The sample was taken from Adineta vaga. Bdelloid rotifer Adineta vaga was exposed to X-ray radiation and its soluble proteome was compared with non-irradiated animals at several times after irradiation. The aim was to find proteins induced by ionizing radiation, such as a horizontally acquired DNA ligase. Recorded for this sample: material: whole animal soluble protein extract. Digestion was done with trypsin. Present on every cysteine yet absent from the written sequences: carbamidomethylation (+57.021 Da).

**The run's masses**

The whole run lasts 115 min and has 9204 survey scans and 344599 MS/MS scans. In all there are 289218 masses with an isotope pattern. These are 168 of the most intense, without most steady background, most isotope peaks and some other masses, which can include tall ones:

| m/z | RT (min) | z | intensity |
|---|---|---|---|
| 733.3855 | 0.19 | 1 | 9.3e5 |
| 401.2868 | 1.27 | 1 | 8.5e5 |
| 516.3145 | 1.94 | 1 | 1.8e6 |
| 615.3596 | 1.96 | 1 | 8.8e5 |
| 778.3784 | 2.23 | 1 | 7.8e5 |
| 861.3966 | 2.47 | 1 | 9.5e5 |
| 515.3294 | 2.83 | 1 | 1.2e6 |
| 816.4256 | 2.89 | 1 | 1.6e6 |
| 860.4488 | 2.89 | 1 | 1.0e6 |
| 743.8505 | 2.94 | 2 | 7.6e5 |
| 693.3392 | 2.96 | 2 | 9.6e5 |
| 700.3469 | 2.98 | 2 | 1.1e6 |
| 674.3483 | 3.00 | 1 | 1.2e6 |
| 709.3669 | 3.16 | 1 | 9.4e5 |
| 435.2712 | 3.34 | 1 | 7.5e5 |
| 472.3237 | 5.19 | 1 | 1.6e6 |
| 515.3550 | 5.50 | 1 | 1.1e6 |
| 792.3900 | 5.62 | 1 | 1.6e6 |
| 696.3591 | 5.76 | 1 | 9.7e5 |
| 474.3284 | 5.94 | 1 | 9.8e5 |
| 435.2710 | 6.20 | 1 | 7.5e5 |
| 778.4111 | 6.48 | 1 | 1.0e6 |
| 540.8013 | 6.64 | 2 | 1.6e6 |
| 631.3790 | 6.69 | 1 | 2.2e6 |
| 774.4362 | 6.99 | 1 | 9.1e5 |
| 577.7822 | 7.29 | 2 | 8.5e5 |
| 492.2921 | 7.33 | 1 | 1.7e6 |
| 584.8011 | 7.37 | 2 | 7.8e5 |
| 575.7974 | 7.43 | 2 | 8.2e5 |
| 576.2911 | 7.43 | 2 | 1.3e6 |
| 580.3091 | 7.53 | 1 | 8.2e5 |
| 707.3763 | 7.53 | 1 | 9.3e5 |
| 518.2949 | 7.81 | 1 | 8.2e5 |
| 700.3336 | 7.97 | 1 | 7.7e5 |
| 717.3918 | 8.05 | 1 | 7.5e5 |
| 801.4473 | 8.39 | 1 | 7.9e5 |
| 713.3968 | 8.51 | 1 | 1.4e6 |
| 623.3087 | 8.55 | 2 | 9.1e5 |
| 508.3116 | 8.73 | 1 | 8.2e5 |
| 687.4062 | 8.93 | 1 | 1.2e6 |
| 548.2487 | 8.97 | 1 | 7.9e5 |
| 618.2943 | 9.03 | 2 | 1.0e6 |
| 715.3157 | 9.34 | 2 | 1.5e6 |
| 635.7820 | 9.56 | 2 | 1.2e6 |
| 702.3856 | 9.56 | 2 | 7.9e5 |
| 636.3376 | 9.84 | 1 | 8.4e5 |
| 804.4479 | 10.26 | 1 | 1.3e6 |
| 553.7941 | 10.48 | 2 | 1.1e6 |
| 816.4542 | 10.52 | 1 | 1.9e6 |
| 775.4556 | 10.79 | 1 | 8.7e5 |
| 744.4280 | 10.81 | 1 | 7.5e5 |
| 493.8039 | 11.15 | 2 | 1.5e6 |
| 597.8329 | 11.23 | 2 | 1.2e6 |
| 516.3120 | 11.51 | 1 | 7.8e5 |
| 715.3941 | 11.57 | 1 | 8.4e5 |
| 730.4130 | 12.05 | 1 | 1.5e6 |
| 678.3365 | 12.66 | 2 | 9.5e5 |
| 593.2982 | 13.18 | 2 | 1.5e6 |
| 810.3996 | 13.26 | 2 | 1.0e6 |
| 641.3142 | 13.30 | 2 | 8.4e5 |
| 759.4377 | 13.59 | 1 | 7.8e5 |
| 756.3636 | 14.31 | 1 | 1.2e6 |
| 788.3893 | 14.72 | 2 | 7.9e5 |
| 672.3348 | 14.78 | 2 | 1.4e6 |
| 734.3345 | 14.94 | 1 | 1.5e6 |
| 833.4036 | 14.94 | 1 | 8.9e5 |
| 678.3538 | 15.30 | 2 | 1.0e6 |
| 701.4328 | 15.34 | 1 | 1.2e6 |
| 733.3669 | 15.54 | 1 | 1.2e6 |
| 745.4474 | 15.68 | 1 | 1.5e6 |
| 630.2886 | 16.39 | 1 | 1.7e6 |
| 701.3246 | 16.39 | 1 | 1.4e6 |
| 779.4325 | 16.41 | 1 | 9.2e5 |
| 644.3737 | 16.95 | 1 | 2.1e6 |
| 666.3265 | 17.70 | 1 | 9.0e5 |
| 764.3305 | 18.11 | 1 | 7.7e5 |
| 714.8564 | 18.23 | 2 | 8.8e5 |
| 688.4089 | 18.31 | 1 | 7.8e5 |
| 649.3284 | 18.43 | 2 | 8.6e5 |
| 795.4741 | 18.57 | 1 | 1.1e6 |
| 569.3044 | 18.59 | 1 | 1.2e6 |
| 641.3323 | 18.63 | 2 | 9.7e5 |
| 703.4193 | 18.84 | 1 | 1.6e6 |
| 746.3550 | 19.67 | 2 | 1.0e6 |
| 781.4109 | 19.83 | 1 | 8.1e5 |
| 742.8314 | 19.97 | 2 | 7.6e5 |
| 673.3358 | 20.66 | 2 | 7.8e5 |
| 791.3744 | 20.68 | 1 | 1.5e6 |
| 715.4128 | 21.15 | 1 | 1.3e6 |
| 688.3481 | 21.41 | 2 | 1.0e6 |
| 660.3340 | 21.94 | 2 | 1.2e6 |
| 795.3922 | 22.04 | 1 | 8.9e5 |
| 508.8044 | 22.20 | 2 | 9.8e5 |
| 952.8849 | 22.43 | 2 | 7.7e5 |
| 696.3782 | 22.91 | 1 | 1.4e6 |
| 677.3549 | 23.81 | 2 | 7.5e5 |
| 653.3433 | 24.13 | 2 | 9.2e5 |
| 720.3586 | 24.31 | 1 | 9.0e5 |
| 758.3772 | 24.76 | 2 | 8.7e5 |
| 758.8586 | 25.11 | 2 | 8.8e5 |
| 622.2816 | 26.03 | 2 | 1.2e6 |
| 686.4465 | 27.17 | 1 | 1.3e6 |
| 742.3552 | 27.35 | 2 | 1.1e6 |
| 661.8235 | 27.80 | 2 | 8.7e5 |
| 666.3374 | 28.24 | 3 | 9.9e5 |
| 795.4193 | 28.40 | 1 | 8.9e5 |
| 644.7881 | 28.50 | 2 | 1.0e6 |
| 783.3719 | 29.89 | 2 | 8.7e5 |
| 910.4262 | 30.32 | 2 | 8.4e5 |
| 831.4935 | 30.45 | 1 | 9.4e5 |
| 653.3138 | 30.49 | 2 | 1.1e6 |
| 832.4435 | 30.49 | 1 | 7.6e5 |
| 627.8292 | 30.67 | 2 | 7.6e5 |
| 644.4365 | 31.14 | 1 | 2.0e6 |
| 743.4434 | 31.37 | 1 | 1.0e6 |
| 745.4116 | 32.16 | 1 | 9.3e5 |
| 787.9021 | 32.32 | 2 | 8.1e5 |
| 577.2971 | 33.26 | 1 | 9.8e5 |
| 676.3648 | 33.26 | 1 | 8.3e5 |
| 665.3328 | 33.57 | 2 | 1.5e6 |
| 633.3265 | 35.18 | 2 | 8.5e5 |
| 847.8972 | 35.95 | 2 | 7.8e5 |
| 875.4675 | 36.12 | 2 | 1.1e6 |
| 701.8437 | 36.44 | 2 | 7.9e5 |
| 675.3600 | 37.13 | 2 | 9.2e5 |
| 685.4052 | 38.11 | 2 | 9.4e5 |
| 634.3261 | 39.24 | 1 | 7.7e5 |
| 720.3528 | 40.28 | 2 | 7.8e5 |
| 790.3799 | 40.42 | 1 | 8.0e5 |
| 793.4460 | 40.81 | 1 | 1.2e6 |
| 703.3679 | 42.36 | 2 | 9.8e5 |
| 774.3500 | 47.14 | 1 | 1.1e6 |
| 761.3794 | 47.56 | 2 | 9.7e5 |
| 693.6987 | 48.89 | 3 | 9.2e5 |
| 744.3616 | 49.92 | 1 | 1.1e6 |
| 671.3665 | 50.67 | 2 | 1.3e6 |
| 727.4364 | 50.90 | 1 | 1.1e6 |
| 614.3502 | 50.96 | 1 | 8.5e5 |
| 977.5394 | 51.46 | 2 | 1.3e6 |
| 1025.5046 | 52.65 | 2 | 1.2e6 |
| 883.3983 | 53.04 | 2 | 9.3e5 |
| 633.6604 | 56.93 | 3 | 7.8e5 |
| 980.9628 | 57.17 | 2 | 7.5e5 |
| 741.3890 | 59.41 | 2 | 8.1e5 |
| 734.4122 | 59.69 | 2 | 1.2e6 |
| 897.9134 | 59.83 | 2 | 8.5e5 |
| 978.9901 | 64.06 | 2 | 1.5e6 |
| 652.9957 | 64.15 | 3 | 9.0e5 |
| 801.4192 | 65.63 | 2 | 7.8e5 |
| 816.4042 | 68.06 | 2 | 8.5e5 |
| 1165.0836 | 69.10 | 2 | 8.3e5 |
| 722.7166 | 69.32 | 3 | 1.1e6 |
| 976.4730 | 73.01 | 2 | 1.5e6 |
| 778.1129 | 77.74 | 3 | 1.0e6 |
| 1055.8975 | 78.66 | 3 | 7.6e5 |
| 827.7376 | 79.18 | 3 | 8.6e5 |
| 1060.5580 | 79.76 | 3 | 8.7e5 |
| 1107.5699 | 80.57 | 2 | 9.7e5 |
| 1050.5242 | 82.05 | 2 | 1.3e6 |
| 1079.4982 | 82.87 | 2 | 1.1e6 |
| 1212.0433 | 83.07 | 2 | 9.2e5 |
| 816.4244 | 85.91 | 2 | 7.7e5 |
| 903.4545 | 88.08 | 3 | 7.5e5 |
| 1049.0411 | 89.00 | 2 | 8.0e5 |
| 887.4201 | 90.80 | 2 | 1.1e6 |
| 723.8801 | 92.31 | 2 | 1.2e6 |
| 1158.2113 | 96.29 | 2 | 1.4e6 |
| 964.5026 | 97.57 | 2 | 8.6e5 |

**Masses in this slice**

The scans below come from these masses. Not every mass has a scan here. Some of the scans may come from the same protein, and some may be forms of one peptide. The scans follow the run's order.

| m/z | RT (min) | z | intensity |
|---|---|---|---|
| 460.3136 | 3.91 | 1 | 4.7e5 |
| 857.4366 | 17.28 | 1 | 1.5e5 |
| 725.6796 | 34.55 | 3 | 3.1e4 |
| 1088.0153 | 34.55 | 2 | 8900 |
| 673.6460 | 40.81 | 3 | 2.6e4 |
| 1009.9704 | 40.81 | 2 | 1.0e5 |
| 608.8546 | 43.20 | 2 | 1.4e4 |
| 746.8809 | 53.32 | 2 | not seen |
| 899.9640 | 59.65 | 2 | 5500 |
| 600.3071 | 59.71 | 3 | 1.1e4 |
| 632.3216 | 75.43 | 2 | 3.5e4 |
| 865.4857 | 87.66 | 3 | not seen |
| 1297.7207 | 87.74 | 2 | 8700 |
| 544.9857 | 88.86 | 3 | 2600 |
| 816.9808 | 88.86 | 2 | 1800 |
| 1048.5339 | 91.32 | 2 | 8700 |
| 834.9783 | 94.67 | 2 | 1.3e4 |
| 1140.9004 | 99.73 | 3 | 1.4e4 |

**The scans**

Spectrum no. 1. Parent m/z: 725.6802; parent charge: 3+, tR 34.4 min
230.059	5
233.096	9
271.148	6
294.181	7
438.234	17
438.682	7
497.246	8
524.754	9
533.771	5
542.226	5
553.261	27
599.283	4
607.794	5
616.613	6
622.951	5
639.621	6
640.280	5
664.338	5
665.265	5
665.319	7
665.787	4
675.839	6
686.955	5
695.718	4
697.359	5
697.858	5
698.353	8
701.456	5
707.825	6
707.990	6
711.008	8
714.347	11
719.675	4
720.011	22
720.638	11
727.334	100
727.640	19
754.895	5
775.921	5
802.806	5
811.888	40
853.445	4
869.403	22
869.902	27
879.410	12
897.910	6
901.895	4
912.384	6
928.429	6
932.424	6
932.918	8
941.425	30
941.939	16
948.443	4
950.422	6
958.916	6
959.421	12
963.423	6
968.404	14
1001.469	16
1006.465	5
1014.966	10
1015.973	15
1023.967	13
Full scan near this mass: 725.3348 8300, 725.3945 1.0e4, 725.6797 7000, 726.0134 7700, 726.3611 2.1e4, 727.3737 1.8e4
Peak identities: [(811.888, "b13(2+)"), (941.425, "b16(2+)"), (553.261, "y5"), (869.902, "b14(2+) 13C"), (720.011, "precursor-NH3(3+)"), (869.403, "b14(2+)"), (438.234, "y4"), (1014.966, "b17(2+)"), (524.754, "b8-NH3(2+)"), (932.918, "b16-NH3(2+)"), (497.246, "b4"), (698.353, "b11(2+) 13C2"), (294.181, "y2"), (932.424, "b16-H2O(2+)"), (897.910, "b15(2+)"), (271.148, "b2"), (697.359, "b11(2+)"), (697.858, "b11(2+) 13C"), (719.675, "precursor-H2O(3+)")]
Match: RNPERPWETQVNDDGSFK (90%)
From: Uncharacterized protein (EDS130_LOCUS2534, A0A813PL36, Adineta ricciae)

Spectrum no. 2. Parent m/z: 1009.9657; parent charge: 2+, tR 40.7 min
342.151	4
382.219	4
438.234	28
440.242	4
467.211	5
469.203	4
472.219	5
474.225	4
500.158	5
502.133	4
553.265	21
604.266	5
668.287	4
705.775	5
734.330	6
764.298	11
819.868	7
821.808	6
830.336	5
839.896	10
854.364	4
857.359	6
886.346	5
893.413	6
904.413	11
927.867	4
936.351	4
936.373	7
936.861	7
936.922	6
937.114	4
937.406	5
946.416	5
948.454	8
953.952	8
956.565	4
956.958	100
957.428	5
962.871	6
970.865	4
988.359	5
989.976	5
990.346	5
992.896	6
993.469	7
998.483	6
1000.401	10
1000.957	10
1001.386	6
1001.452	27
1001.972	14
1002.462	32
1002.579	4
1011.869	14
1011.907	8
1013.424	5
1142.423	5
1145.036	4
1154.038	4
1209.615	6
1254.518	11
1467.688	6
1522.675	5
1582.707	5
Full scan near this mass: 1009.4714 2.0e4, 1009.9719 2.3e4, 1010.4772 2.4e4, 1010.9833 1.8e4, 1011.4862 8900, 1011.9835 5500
Compared with scan 1, the neutral mass is about 156.10 Da lighter. Recurring here: that scan's y4 and y5. Shifted by that mass, divided by the ion's charge: that scan's b15(2+) to 819.868 (b14(2+) here), b17(2+) to 936.922 (b16(2+) here).
Peak identities: [(438.234, "y4"), (1001.452, "precursor-NH3(2+)"), (553.265, "y5"), (904.413, "y15(2+)"), (1000.957, "precursor-H2O(2+)"), (839.896, "y14(2+)"), (819.868, "b14(2+)"), (936.922, "b16(2+)"), (1522.675, "y13"), (854.364, "b15-H2O(2+)"), (668.287, "y6"), (440.242, "int(RPW)")]
Match: NPERPWETQVNDDGSFK (99%)
From: Uncharacterized protein (EDS130_LOCUS2534, A0A813PL36, Adineta ricciae)

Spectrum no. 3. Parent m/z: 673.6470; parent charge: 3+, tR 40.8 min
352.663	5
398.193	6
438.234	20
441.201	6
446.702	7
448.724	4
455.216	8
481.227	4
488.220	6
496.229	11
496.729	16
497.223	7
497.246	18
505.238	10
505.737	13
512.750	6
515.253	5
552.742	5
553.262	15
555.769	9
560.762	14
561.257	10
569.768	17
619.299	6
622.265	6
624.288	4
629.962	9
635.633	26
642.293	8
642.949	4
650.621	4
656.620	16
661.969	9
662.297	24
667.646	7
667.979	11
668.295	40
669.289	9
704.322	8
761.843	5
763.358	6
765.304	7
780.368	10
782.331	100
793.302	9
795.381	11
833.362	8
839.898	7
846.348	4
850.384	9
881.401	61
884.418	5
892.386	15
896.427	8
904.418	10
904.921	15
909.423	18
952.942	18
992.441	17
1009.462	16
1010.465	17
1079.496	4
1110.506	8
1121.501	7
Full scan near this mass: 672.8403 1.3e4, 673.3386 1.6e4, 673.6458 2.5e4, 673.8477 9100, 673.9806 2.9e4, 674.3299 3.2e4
The same neutral mass as scan 2, in a different charge state and at about the same time. The peaks in common include that scan's y4, y5, y6, y14(2+) and y15(2+).
Peak identities: [(782.331, "y7"), (881.401, "y8"), (668.295, "y6"), (635.633, "y16(3+)"), (438.234, "y4"), (497.246, "b4"), (952.942, "y16(2+)"), (909.423, "b7"), (1010.465, "b8"), (569.768, "b9(2+)"), (496.729, "b8-H2O(2+)"), (1009.462, "y9"), (892.386, "b7-NH3"), (553.262, "y5"), (904.921, "y15(2+) 13C"), (560.762, "b9-H2O(2+)"), (505.737, "b8(2+)"), (496.229, "y9-H2O(2+)"), (795.381, "int(PERPWE)"), (667.979, "precursor-H2O(3+) 13C"), (505.238, "y9(2+)"), (561.257, "b9-NH3(2+)"), (904.418, "y15(2+)"), (455.216, "b7(2+)"), (1110.506, "y10"), (642.293, "int(PWETQ)"), (704.322, "y12-H2O(2+)"), (839.898, "y14(2+)"), (667.646, "precursor-H2O(3+)"), (446.702, "b7-NH3(2+)"), (765.304, "y7-NH3"), (497.223, "b8-NH3(2+)"), (1121.501, "b9-NH3"), (763.358, "b6-NH3"), (619.299, "b10(2+)"), (441.201, "y8(2+)"), (761.843, "y13(2+)")]
Match: NPERPWETQVNDDGSFK (99%)
From: Uncharacterized protein (EDS130_LOCUS2534, A0A813PL36, Adineta ricciae)

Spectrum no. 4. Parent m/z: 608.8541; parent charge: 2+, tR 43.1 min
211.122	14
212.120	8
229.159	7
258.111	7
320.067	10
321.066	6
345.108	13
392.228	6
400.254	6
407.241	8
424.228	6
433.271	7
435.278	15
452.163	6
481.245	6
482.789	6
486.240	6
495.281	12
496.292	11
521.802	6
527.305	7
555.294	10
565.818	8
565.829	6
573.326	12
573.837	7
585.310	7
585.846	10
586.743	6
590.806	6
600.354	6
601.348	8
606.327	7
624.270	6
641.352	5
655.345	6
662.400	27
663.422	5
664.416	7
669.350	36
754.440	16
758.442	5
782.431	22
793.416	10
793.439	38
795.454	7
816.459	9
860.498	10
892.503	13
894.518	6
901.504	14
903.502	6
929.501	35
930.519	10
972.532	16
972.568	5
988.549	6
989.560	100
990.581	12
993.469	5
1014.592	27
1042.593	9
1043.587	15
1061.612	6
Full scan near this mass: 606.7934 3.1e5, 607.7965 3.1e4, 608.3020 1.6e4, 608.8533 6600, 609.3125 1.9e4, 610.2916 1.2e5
Peak identities: [(989.560, "y9"), (793.439, "y7"), (669.350, "b7"), (929.501, "b9"), (662.400, "y6"), (1014.592, "a10"), (782.431, "b8"), (754.440, "a8"), (972.532, "y9-NH3"), (435.278, "y3"), (211.122, "b2-NH3"), (901.504, "a9"), (892.503, "y8"), (573.326, "y10(2+)"), (495.281, "y9(2+)"), (555.294, "int(PVMGGL)"), (1042.593, "b10"), (407.241, "b4-NH3"), (521.802, "b10(2+)"), (641.352, "a7")]
Match: ARPVMGGLFIR (50%); else ARPVMGGIFIR (50%)
These differ only by I and L, which have the same mass.
From: Uncharacterized protein (EDS130_LOCUS3598, A0A813R3F3, Adineta ricciae)

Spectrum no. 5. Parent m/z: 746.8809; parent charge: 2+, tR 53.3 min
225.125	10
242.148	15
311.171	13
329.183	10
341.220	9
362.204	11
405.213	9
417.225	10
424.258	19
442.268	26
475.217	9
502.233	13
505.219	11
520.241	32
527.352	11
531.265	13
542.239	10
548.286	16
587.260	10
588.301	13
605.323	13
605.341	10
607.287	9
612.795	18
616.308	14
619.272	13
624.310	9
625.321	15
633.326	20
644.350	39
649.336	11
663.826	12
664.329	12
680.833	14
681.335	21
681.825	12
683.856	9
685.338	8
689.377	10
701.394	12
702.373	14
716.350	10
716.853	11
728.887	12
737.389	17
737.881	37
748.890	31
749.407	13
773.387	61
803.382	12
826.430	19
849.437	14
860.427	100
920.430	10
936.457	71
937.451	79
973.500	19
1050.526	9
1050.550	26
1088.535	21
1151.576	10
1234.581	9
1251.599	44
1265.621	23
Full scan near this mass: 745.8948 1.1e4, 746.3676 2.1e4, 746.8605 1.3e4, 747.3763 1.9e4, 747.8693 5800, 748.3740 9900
Peak identities: [(860.427, "y7"), (1251.599, "y10"), (737.881, "precursor-H2O(2+)"), (520.241, "b4"), (681.335, "y11-H2O(2+)"), (1088.535, "y9"), (633.326, "b5"), (973.500, "y8"), (548.286, "y4"), (242.148, "b2"), (616.308, "b5-NH3"), (502.233, "b4-H2O"), (531.265, "y4-NH3"), (681.825, "y11-NH3(2+)"), (362.204, "y3"), (649.336, "y5"), (225.125, "b2-NH3"), (405.213, "b3"), (1234.581, "y10-NH3")]
Match: LQYDLPNTWSQK (99%)
From: Uncharacterized protein (EDS130_LOCUS3598, A0A813R3F3, Adineta ricciae) (or a close relative)

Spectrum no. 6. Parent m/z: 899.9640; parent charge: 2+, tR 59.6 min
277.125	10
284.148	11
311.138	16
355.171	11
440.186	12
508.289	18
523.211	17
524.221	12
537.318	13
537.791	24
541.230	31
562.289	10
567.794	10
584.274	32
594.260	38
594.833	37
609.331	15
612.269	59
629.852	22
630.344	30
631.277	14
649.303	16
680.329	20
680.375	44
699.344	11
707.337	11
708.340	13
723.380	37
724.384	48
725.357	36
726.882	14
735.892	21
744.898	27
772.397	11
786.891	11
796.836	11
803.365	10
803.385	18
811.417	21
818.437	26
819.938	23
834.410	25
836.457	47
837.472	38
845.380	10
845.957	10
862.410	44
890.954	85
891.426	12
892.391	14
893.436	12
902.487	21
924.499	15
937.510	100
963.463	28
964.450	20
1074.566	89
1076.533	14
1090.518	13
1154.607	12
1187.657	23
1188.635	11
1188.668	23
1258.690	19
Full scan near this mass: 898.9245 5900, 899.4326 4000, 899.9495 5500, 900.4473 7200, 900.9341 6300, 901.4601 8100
Peak identities: [(937.510, "y8"), (1074.566, "y9"), (890.954, "precursor-H2O(2+)"), (612.269, "b5"), (836.457, "y7"), (862.410, "b7"), (680.375, "y12(2+)"), (594.260, "b5-H2O"), (723.380, "y6"), (725.357, "b6"), (584.274, "a5"), (541.230, "b4"), (963.463, "b8"), (744.898, "y13(2+)"), (818.437, "y14(2+)"), (537.791, "y9(2+)"), (1187.657, "y10"), (1188.668, "y10 13C"), (629.852, "y11(2+)"), (735.892, "y13-H2O(2+)"), (1258.690, "y11"), (508.289, "y4"), (523.211, "b4-H2O"), (311.138, "b2"), (609.331, "y5"), (1076.533, "b9"), (440.186, "b3"), (707.337, "b6-H2O")]
Match: YFETALHTINTGIYR (99%)
From: Glycosyltransferase family protein-like protein (B3G4Q4, Adineta vaga)

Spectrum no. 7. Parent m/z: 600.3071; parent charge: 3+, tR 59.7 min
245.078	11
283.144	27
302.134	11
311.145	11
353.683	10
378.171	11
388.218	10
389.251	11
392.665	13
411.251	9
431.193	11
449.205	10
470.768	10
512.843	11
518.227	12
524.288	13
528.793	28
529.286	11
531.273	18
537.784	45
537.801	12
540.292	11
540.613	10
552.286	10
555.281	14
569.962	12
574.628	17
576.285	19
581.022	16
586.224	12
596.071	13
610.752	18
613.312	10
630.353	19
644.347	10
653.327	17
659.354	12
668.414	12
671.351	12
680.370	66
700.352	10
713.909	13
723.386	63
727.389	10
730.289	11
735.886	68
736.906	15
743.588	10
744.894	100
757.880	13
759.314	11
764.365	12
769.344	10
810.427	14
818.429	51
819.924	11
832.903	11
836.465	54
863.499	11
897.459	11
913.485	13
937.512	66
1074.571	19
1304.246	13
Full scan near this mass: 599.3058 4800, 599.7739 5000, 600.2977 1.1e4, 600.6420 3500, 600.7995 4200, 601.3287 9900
Same neutral mass as scan 6, in a different charge state and at about the same time. Shared peaks include scan 6's y6, y7, y8, y9, y9(2+), y12(2+), y13(2+) and y14(2+).
Peak identities: [(744.894, "y13(2+)"), (735.886, "y13-H2O(2+)"), (937.512, "y8"), (680.370, "y12(2+)"), (723.386, "y6"), (836.465, "y7"), (818.429, "y14(2+)"), (537.784, "y9(2+)"), (283.144, "a2"), (1074.571, "y9"), (302.134, "int(ETA)"), (353.683, "y6-NH3(2+)"), (449.205, "int(FETA)")]
Match: YFETALHTINTGIYR (99%)
From: Glycosyltransferase family protein-like protein (B3G4Q4, Adineta vaga)

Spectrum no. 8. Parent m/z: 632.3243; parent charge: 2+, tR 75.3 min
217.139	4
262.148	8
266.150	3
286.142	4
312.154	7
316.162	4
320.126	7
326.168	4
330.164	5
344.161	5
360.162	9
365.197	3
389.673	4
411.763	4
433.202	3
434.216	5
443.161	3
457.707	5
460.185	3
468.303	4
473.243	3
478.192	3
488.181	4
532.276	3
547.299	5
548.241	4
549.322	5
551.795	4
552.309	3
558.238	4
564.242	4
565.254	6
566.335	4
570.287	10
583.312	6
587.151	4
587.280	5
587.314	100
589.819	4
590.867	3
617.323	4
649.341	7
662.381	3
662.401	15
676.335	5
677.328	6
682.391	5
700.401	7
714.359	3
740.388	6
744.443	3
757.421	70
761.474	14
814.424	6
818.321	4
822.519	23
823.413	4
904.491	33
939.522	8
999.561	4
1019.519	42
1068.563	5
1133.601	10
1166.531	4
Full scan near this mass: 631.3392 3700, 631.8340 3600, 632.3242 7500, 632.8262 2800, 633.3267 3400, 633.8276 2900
Peak identities: [(587.314, "y5"), (757.421, "y7"), (1019.519, "y9"), (904.491, "y8"), (570.287, "y5-NH3"), (360.162, "b3"), (262.148, "y2"), (700.401, "y6"), (320.126, "int(DFG)"), (649.341, "a6"), (740.388, "y7-NH3"), (677.328, "b6"), (682.391, "y6-H2O"), (564.242, "b5"), (217.139, "a2"), (473.243, "y4-NH3")]
Match: MLDFGIPLDSR (99%)
From: Uncharacterized protein (EDS130_LOCUS3598, A0A813R3F3, Adineta ricciae)

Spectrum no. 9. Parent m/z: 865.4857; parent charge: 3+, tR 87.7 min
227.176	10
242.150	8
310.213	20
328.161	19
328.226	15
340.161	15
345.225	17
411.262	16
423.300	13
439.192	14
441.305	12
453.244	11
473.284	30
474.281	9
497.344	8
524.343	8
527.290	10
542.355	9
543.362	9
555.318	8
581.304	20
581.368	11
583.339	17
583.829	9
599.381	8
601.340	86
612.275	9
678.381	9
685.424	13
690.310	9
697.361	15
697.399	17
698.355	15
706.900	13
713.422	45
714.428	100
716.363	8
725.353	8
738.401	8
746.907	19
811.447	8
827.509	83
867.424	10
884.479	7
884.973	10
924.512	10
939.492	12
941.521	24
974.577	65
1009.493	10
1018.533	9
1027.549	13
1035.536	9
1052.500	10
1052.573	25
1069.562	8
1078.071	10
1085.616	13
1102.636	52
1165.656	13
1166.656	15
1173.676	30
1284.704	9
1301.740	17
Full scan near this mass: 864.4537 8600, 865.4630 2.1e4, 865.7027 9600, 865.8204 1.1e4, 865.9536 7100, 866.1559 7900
Peak identities: [(714.428, "y6"), (601.340, "y5"), (827.509, "y7"), (974.577, "y8"), (1102.636, "y9"), (713.422, "b7"), (1173.676, "y10"), (473.284, "y4"), (1052.573, "b10"), (941.521, "y16(2+)"), (310.213, "b3-H2O"), (581.304, "int(PNQIQ)"), (328.161, "int(QQA)"), (345.225, "y3"), (1301.740, "y11"), (697.399, "y6-NH3"), (328.226, "b3"), (1166.656, "b11 13C"), (340.161, "int(PNQ)"), (423.300, "b4-H2O"), (1165.656, "b11"), (685.424, "a7"), (1085.616, "y9-NH3"), (441.305, "b4"), (581.368, "b6-H2O"), (453.244, "int(PNQI)"), (924.512, "b9"), (227.176, "b2"), (884.973, "y15-NH3(2+) 13C"), (1035.536, "b10-NH3"), (1284.704, "y11-NH3"), (1018.533, "y18-NH3(2+)"), (542.355, "b5"), (599.381, "b6"), (524.343, "b5-H2O"), (242.150, "int(QI)"), (884.479, "y15-NH3(2+)")]
Match: LITITGNPNQIQQAQFLLQQAVR (99%)
From: K Homology domain-containing protein (EDS130_LOCUS15366, A0A814MUX7, Adineta ricciae)

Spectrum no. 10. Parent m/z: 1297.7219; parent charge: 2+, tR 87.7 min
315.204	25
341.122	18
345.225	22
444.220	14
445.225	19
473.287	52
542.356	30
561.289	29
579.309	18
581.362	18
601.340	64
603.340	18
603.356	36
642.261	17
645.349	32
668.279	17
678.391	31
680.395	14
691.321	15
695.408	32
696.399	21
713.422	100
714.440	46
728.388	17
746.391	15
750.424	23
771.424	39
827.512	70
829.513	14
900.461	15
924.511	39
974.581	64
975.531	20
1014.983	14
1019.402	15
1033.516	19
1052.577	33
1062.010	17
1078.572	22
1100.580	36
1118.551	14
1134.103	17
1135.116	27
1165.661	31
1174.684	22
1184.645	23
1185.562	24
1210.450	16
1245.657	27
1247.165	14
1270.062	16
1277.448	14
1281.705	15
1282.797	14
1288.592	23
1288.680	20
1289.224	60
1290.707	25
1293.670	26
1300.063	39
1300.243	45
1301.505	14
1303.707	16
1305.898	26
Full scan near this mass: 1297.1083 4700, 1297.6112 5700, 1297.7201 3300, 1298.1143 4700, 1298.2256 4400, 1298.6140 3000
Same neutral mass as scan 9, in a different charge state and at about the same time. Recurring here: scan 9's b9, b10, b11, y3, y4, y5, y7 and y8.
Peak identities: [(713.422, "b7"), (827.512, "y7"), (601.340, "y5"), (974.581, "y8"), (1289.224, "precursor-NH3(2+)"), (473.287, "y4"), (924.511, "b9"), (1052.577, "b10"), (695.408, "b7-H2O"), (1165.661, "b11"), (542.356, "b5"), (1184.645, "y21(2+)"), (345.225, "y3"), (696.399, "b7-NH3"), (581.362, "b6-H2O")]
Match: LITITGNPNQIQQAQFLLQQAVR (99%)
From: K Homology domain-containing protein (EDS130_LOCUS15366, A0A814MUX7, Adineta ricciae)
Another precursor seems to contribute: GDWLGENDCYAVLSLEPLPTESK/2 at m/z 1297.11, with y5 561.289, y7 771.424, y10 1100.580, b10 1210.450

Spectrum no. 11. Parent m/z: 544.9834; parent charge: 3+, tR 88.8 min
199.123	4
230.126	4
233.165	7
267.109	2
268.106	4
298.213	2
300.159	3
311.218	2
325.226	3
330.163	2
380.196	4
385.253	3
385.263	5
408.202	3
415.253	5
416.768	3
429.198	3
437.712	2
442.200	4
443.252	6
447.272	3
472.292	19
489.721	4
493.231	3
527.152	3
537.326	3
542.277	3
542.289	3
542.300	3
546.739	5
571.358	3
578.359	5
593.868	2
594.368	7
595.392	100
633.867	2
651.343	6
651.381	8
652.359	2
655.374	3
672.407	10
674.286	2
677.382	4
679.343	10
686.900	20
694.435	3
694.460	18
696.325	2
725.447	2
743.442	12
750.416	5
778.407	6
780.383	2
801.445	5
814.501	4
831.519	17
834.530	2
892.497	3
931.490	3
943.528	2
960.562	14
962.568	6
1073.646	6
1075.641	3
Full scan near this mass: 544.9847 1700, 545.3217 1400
Peak identities: [(595.392, "y5"), (686.900, "y12(2+)"), (694.460, "y6"), (831.519, "y7"), (960.562, "y8"), (743.442, "y13(2+)"), (651.381, "y11(2+)"), (233.165, "a2"), (1073.646, "y9"), (447.272, "int(HVPL)"), (542.300, "b5-H2O"), (385.253, "y3"), (537.326, "y9(2+)"), (267.109, "int(EH)"), (593.868, "y10(2+)"), (943.528, "y8-NH3")]
Match: FLADIIEHVPLPLR (90%)
From: RNA helicase (EDS130_LOCUS29076, A0A815BMV8, Adineta ricciae)

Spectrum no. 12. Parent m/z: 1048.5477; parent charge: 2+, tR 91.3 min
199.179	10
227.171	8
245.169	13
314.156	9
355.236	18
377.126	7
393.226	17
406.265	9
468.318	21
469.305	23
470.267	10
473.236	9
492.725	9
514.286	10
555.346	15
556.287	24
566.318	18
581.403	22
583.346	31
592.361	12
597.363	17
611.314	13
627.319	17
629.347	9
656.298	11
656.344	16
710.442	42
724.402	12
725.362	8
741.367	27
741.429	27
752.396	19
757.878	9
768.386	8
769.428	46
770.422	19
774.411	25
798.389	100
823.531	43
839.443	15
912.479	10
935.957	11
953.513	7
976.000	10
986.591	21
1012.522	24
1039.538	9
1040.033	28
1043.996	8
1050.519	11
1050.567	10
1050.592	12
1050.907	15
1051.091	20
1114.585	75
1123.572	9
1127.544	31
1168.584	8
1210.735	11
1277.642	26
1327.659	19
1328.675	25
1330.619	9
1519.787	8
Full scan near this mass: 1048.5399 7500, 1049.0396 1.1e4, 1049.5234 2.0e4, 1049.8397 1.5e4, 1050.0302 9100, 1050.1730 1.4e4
Peak identities: [(798.389, "y7"), (769.428, "b6"), (583.346, "b5"), (1127.544, "y10"), (1040.033, "precursor-NH3(2+)"), (741.367, "y6"), (741.429, "a6"), (556.287, "y4"), (1012.522, "y9"), (469.305, "b4"), (1327.659, "y12"), (752.396, "b6-NH3"), (566.318, "b5-NH3"), (393.226, "y3"), (627.319, "y5"), (555.346, "a5"), (839.443, "b7-NH3"), (199.179, "a2"), (1039.538, "precursor-H2O(2+)"), (1168.584, "b10-NH3")]
Match: ILIENWSLDTIGNAYFAR (99%)
From: DUF218 domain-containing protein (EDS130_LOCUS616, A0A815Z2J8, Adineta ricciae)

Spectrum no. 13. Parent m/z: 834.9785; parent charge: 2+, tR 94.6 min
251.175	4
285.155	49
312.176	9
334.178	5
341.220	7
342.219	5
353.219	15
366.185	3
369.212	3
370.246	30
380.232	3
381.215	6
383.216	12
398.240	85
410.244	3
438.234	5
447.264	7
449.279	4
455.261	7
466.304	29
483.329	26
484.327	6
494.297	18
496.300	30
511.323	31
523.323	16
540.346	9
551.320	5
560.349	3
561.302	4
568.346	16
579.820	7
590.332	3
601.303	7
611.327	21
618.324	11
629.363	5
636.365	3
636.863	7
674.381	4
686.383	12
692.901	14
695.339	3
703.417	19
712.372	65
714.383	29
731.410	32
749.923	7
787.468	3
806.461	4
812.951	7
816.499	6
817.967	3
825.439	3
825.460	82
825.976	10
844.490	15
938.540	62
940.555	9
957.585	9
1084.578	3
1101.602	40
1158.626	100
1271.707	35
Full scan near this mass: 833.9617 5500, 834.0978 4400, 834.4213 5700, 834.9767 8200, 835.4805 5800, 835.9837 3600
Peak identities: [(1158.626, "y10"), (398.240, "b4"), (825.460, "y7"), (712.372, "y6"), (938.540, "y8"), (285.155, "b3"), (1101.602, "y9"), (1271.707, "y11"), (731.410, "b7"), (511.323, "b5"), (370.246, "a4"), (496.300, "y4"), (714.383, "b7-NH3"), (483.329, "a5"), (611.327, "y5"), (703.417, "a7"), (494.297, "b5-NH3"), (568.346, "b6"), (844.490, "b8"), (692.901, "y12(2+)"), (383.216, "y3"), (825.976, "precursor-H2O(2+)"), (940.555, "b9-NH3"), (957.585, "b9"), (312.176, "y2"), (579.820, "y10(2+)"), (749.923, "y13(2+)"), (341.220, "int(LNL)"), (381.215, "b4-NH3"), (816.499, "a8"), (334.178, "int(LGY)"), (551.320, "b6-NH3"), (806.461, "y14(2+)"), (695.339, "y6-NH3"), (636.365, "y11(2+)"), (1084.578, "y9-NH3"), (366.185, "y3-NH3"), (380.232, "b4-H2O")]
Match: GLNLLGYILTDIAHR (99%)
From: NADAR domain-containing protein (JYZ213_LOCUS28050, A0A814XXR0, Adineta steineri)

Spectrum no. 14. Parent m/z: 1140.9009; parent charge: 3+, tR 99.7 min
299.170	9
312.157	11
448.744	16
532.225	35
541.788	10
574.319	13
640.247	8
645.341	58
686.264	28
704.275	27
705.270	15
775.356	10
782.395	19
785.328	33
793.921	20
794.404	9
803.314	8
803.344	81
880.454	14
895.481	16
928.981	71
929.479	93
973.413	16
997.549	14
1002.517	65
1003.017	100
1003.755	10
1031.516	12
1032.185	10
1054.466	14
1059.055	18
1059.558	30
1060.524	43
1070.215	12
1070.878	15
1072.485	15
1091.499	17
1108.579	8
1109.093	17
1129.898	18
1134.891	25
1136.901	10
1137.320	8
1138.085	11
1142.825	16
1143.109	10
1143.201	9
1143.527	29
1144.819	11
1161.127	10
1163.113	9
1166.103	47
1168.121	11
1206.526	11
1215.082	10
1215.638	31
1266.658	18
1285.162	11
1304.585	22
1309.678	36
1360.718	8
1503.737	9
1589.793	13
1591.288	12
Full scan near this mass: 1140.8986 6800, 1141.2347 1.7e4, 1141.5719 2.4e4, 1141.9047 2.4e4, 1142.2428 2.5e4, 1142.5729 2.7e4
Peak identities: [(1003.017, "y16(2+) 13C"), (929.479, "y15(2+) 13C"), (803.344, "b8"), (928.981, "y15(2+)"), (1002.517, "y16(2+)"), (645.341, "y5"), (1166.103, "y19(2+)"), (1309.678, "y22(2+)"), (532.225, "b5"), (785.328, "b8-H2O"), (1215.638, "y20(2+)"), (1059.558, "y17(2+) 13C"), (686.264, "b7-H2O"), (704.275, "b7"), (1134.891, "precursor-H2O(3+)"), (1304.585, "b13"), (782.395, "y6"), (1059.055, "y17(2+)"), (895.481, "y7"), (973.413, "b10-H2O"), (1072.485, "b11-H2O"), (880.454, "y14(2+)"), (1589.793, "y28(2+)"), (312.157, "b3-H2O"), (1108.579, "y18(2+)")]
Match: EISSDGDVSTVDVIFPSSPFFLWLHPEMLR (90%)
From: Uncharacterized protein (EDS130_LOCUS3598, A0A813R3F3, Adineta ricciae)

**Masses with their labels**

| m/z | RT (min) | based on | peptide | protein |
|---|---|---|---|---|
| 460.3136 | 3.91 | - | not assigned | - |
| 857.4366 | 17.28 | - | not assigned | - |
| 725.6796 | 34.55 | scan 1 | RNPERPWETQVNDDGSFK | Uncharacterized protein (A0A813PL36) |
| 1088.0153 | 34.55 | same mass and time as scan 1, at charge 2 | RNPERPWETQVNDDGSFK | Uncharacterized protein (A0A813PL36) |
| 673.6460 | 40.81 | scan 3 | NPERPWETQVNDDGSFK | Uncharacterized protein (A0A813PL36) |
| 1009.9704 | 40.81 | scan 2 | NPERPWETQVNDDGSFK | Uncharacterized protein (A0A813PL36) |
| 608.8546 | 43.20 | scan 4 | ARPVMGGLFIR (I or L uncertain) | Uncharacterized protein (A0A813R3F3) |
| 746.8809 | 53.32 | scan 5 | LQYDLPNTWSQK | Uncharacterized protein (A0A813R3F3) (or a close relative) |
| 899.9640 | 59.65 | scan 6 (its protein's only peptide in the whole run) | YFETALHTINTGIYR | Glycosyltransferase family protein-like protein (B3G4Q4) (rests on one peptide) |
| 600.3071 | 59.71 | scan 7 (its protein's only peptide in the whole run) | YFETALHTINTGIYR | Glycosyltransferase family protein-like protein (B3G4Q4) (rests on one peptide) |
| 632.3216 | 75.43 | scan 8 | MLDFGIPLDSR | Uncharacterized protein (A0A813R3F3) |
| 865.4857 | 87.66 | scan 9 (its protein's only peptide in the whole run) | LITITGNPNQIQQAQFLLQQAVR | K Homology domain-containing protein (A0A814MUX7) (rests on one peptide) |
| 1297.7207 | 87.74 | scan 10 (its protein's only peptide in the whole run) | LITITGNPNQIQQAQFLLQQAVR | K Homology domain-containing protein (A0A814MUX7) (rests on one peptide) |
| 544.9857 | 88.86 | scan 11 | FLADIIEHVPLPLR | RNA helicase (A0A815BMV8) |
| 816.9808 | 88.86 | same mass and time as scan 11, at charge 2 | FLADIIEHVPLPLR | RNA helicase (A0A815BMV8) |
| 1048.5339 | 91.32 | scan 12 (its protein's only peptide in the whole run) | ILIENWSLDTIGNAYFAR | DUF218 domain-containing protein (A0A815Z2J8) (rests on one peptide) |
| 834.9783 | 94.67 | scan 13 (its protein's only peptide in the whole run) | GLNLLGYILTDIAHR | NADAR domain-containing protein (A0A814XXR0) (rests on one peptide) |
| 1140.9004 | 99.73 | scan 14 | EISSDGDVSTVDVIFPSSPFFLWLHPEMLR | Uncharacterized protein (A0A813R3F3) |

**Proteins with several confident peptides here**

- Scans 1, 2 and 3: 2 peptides of Uncharacterized protein (EDS130_LOCUS2534, A0A813PL36, Adineta ricciae). These scans cover residues 77-94 of its 118 residues.
- Scans 4, 5, 8 and 14: 4 peptides of Uncharacterized protein (EDS130_LOCUS3598, A0A813R3F3, Adineta ricciae). These scans cover residues 363-392, 550-561, 591-601 and 659-669 of its 700 residues. 1 of the peptides could also come from a close relative.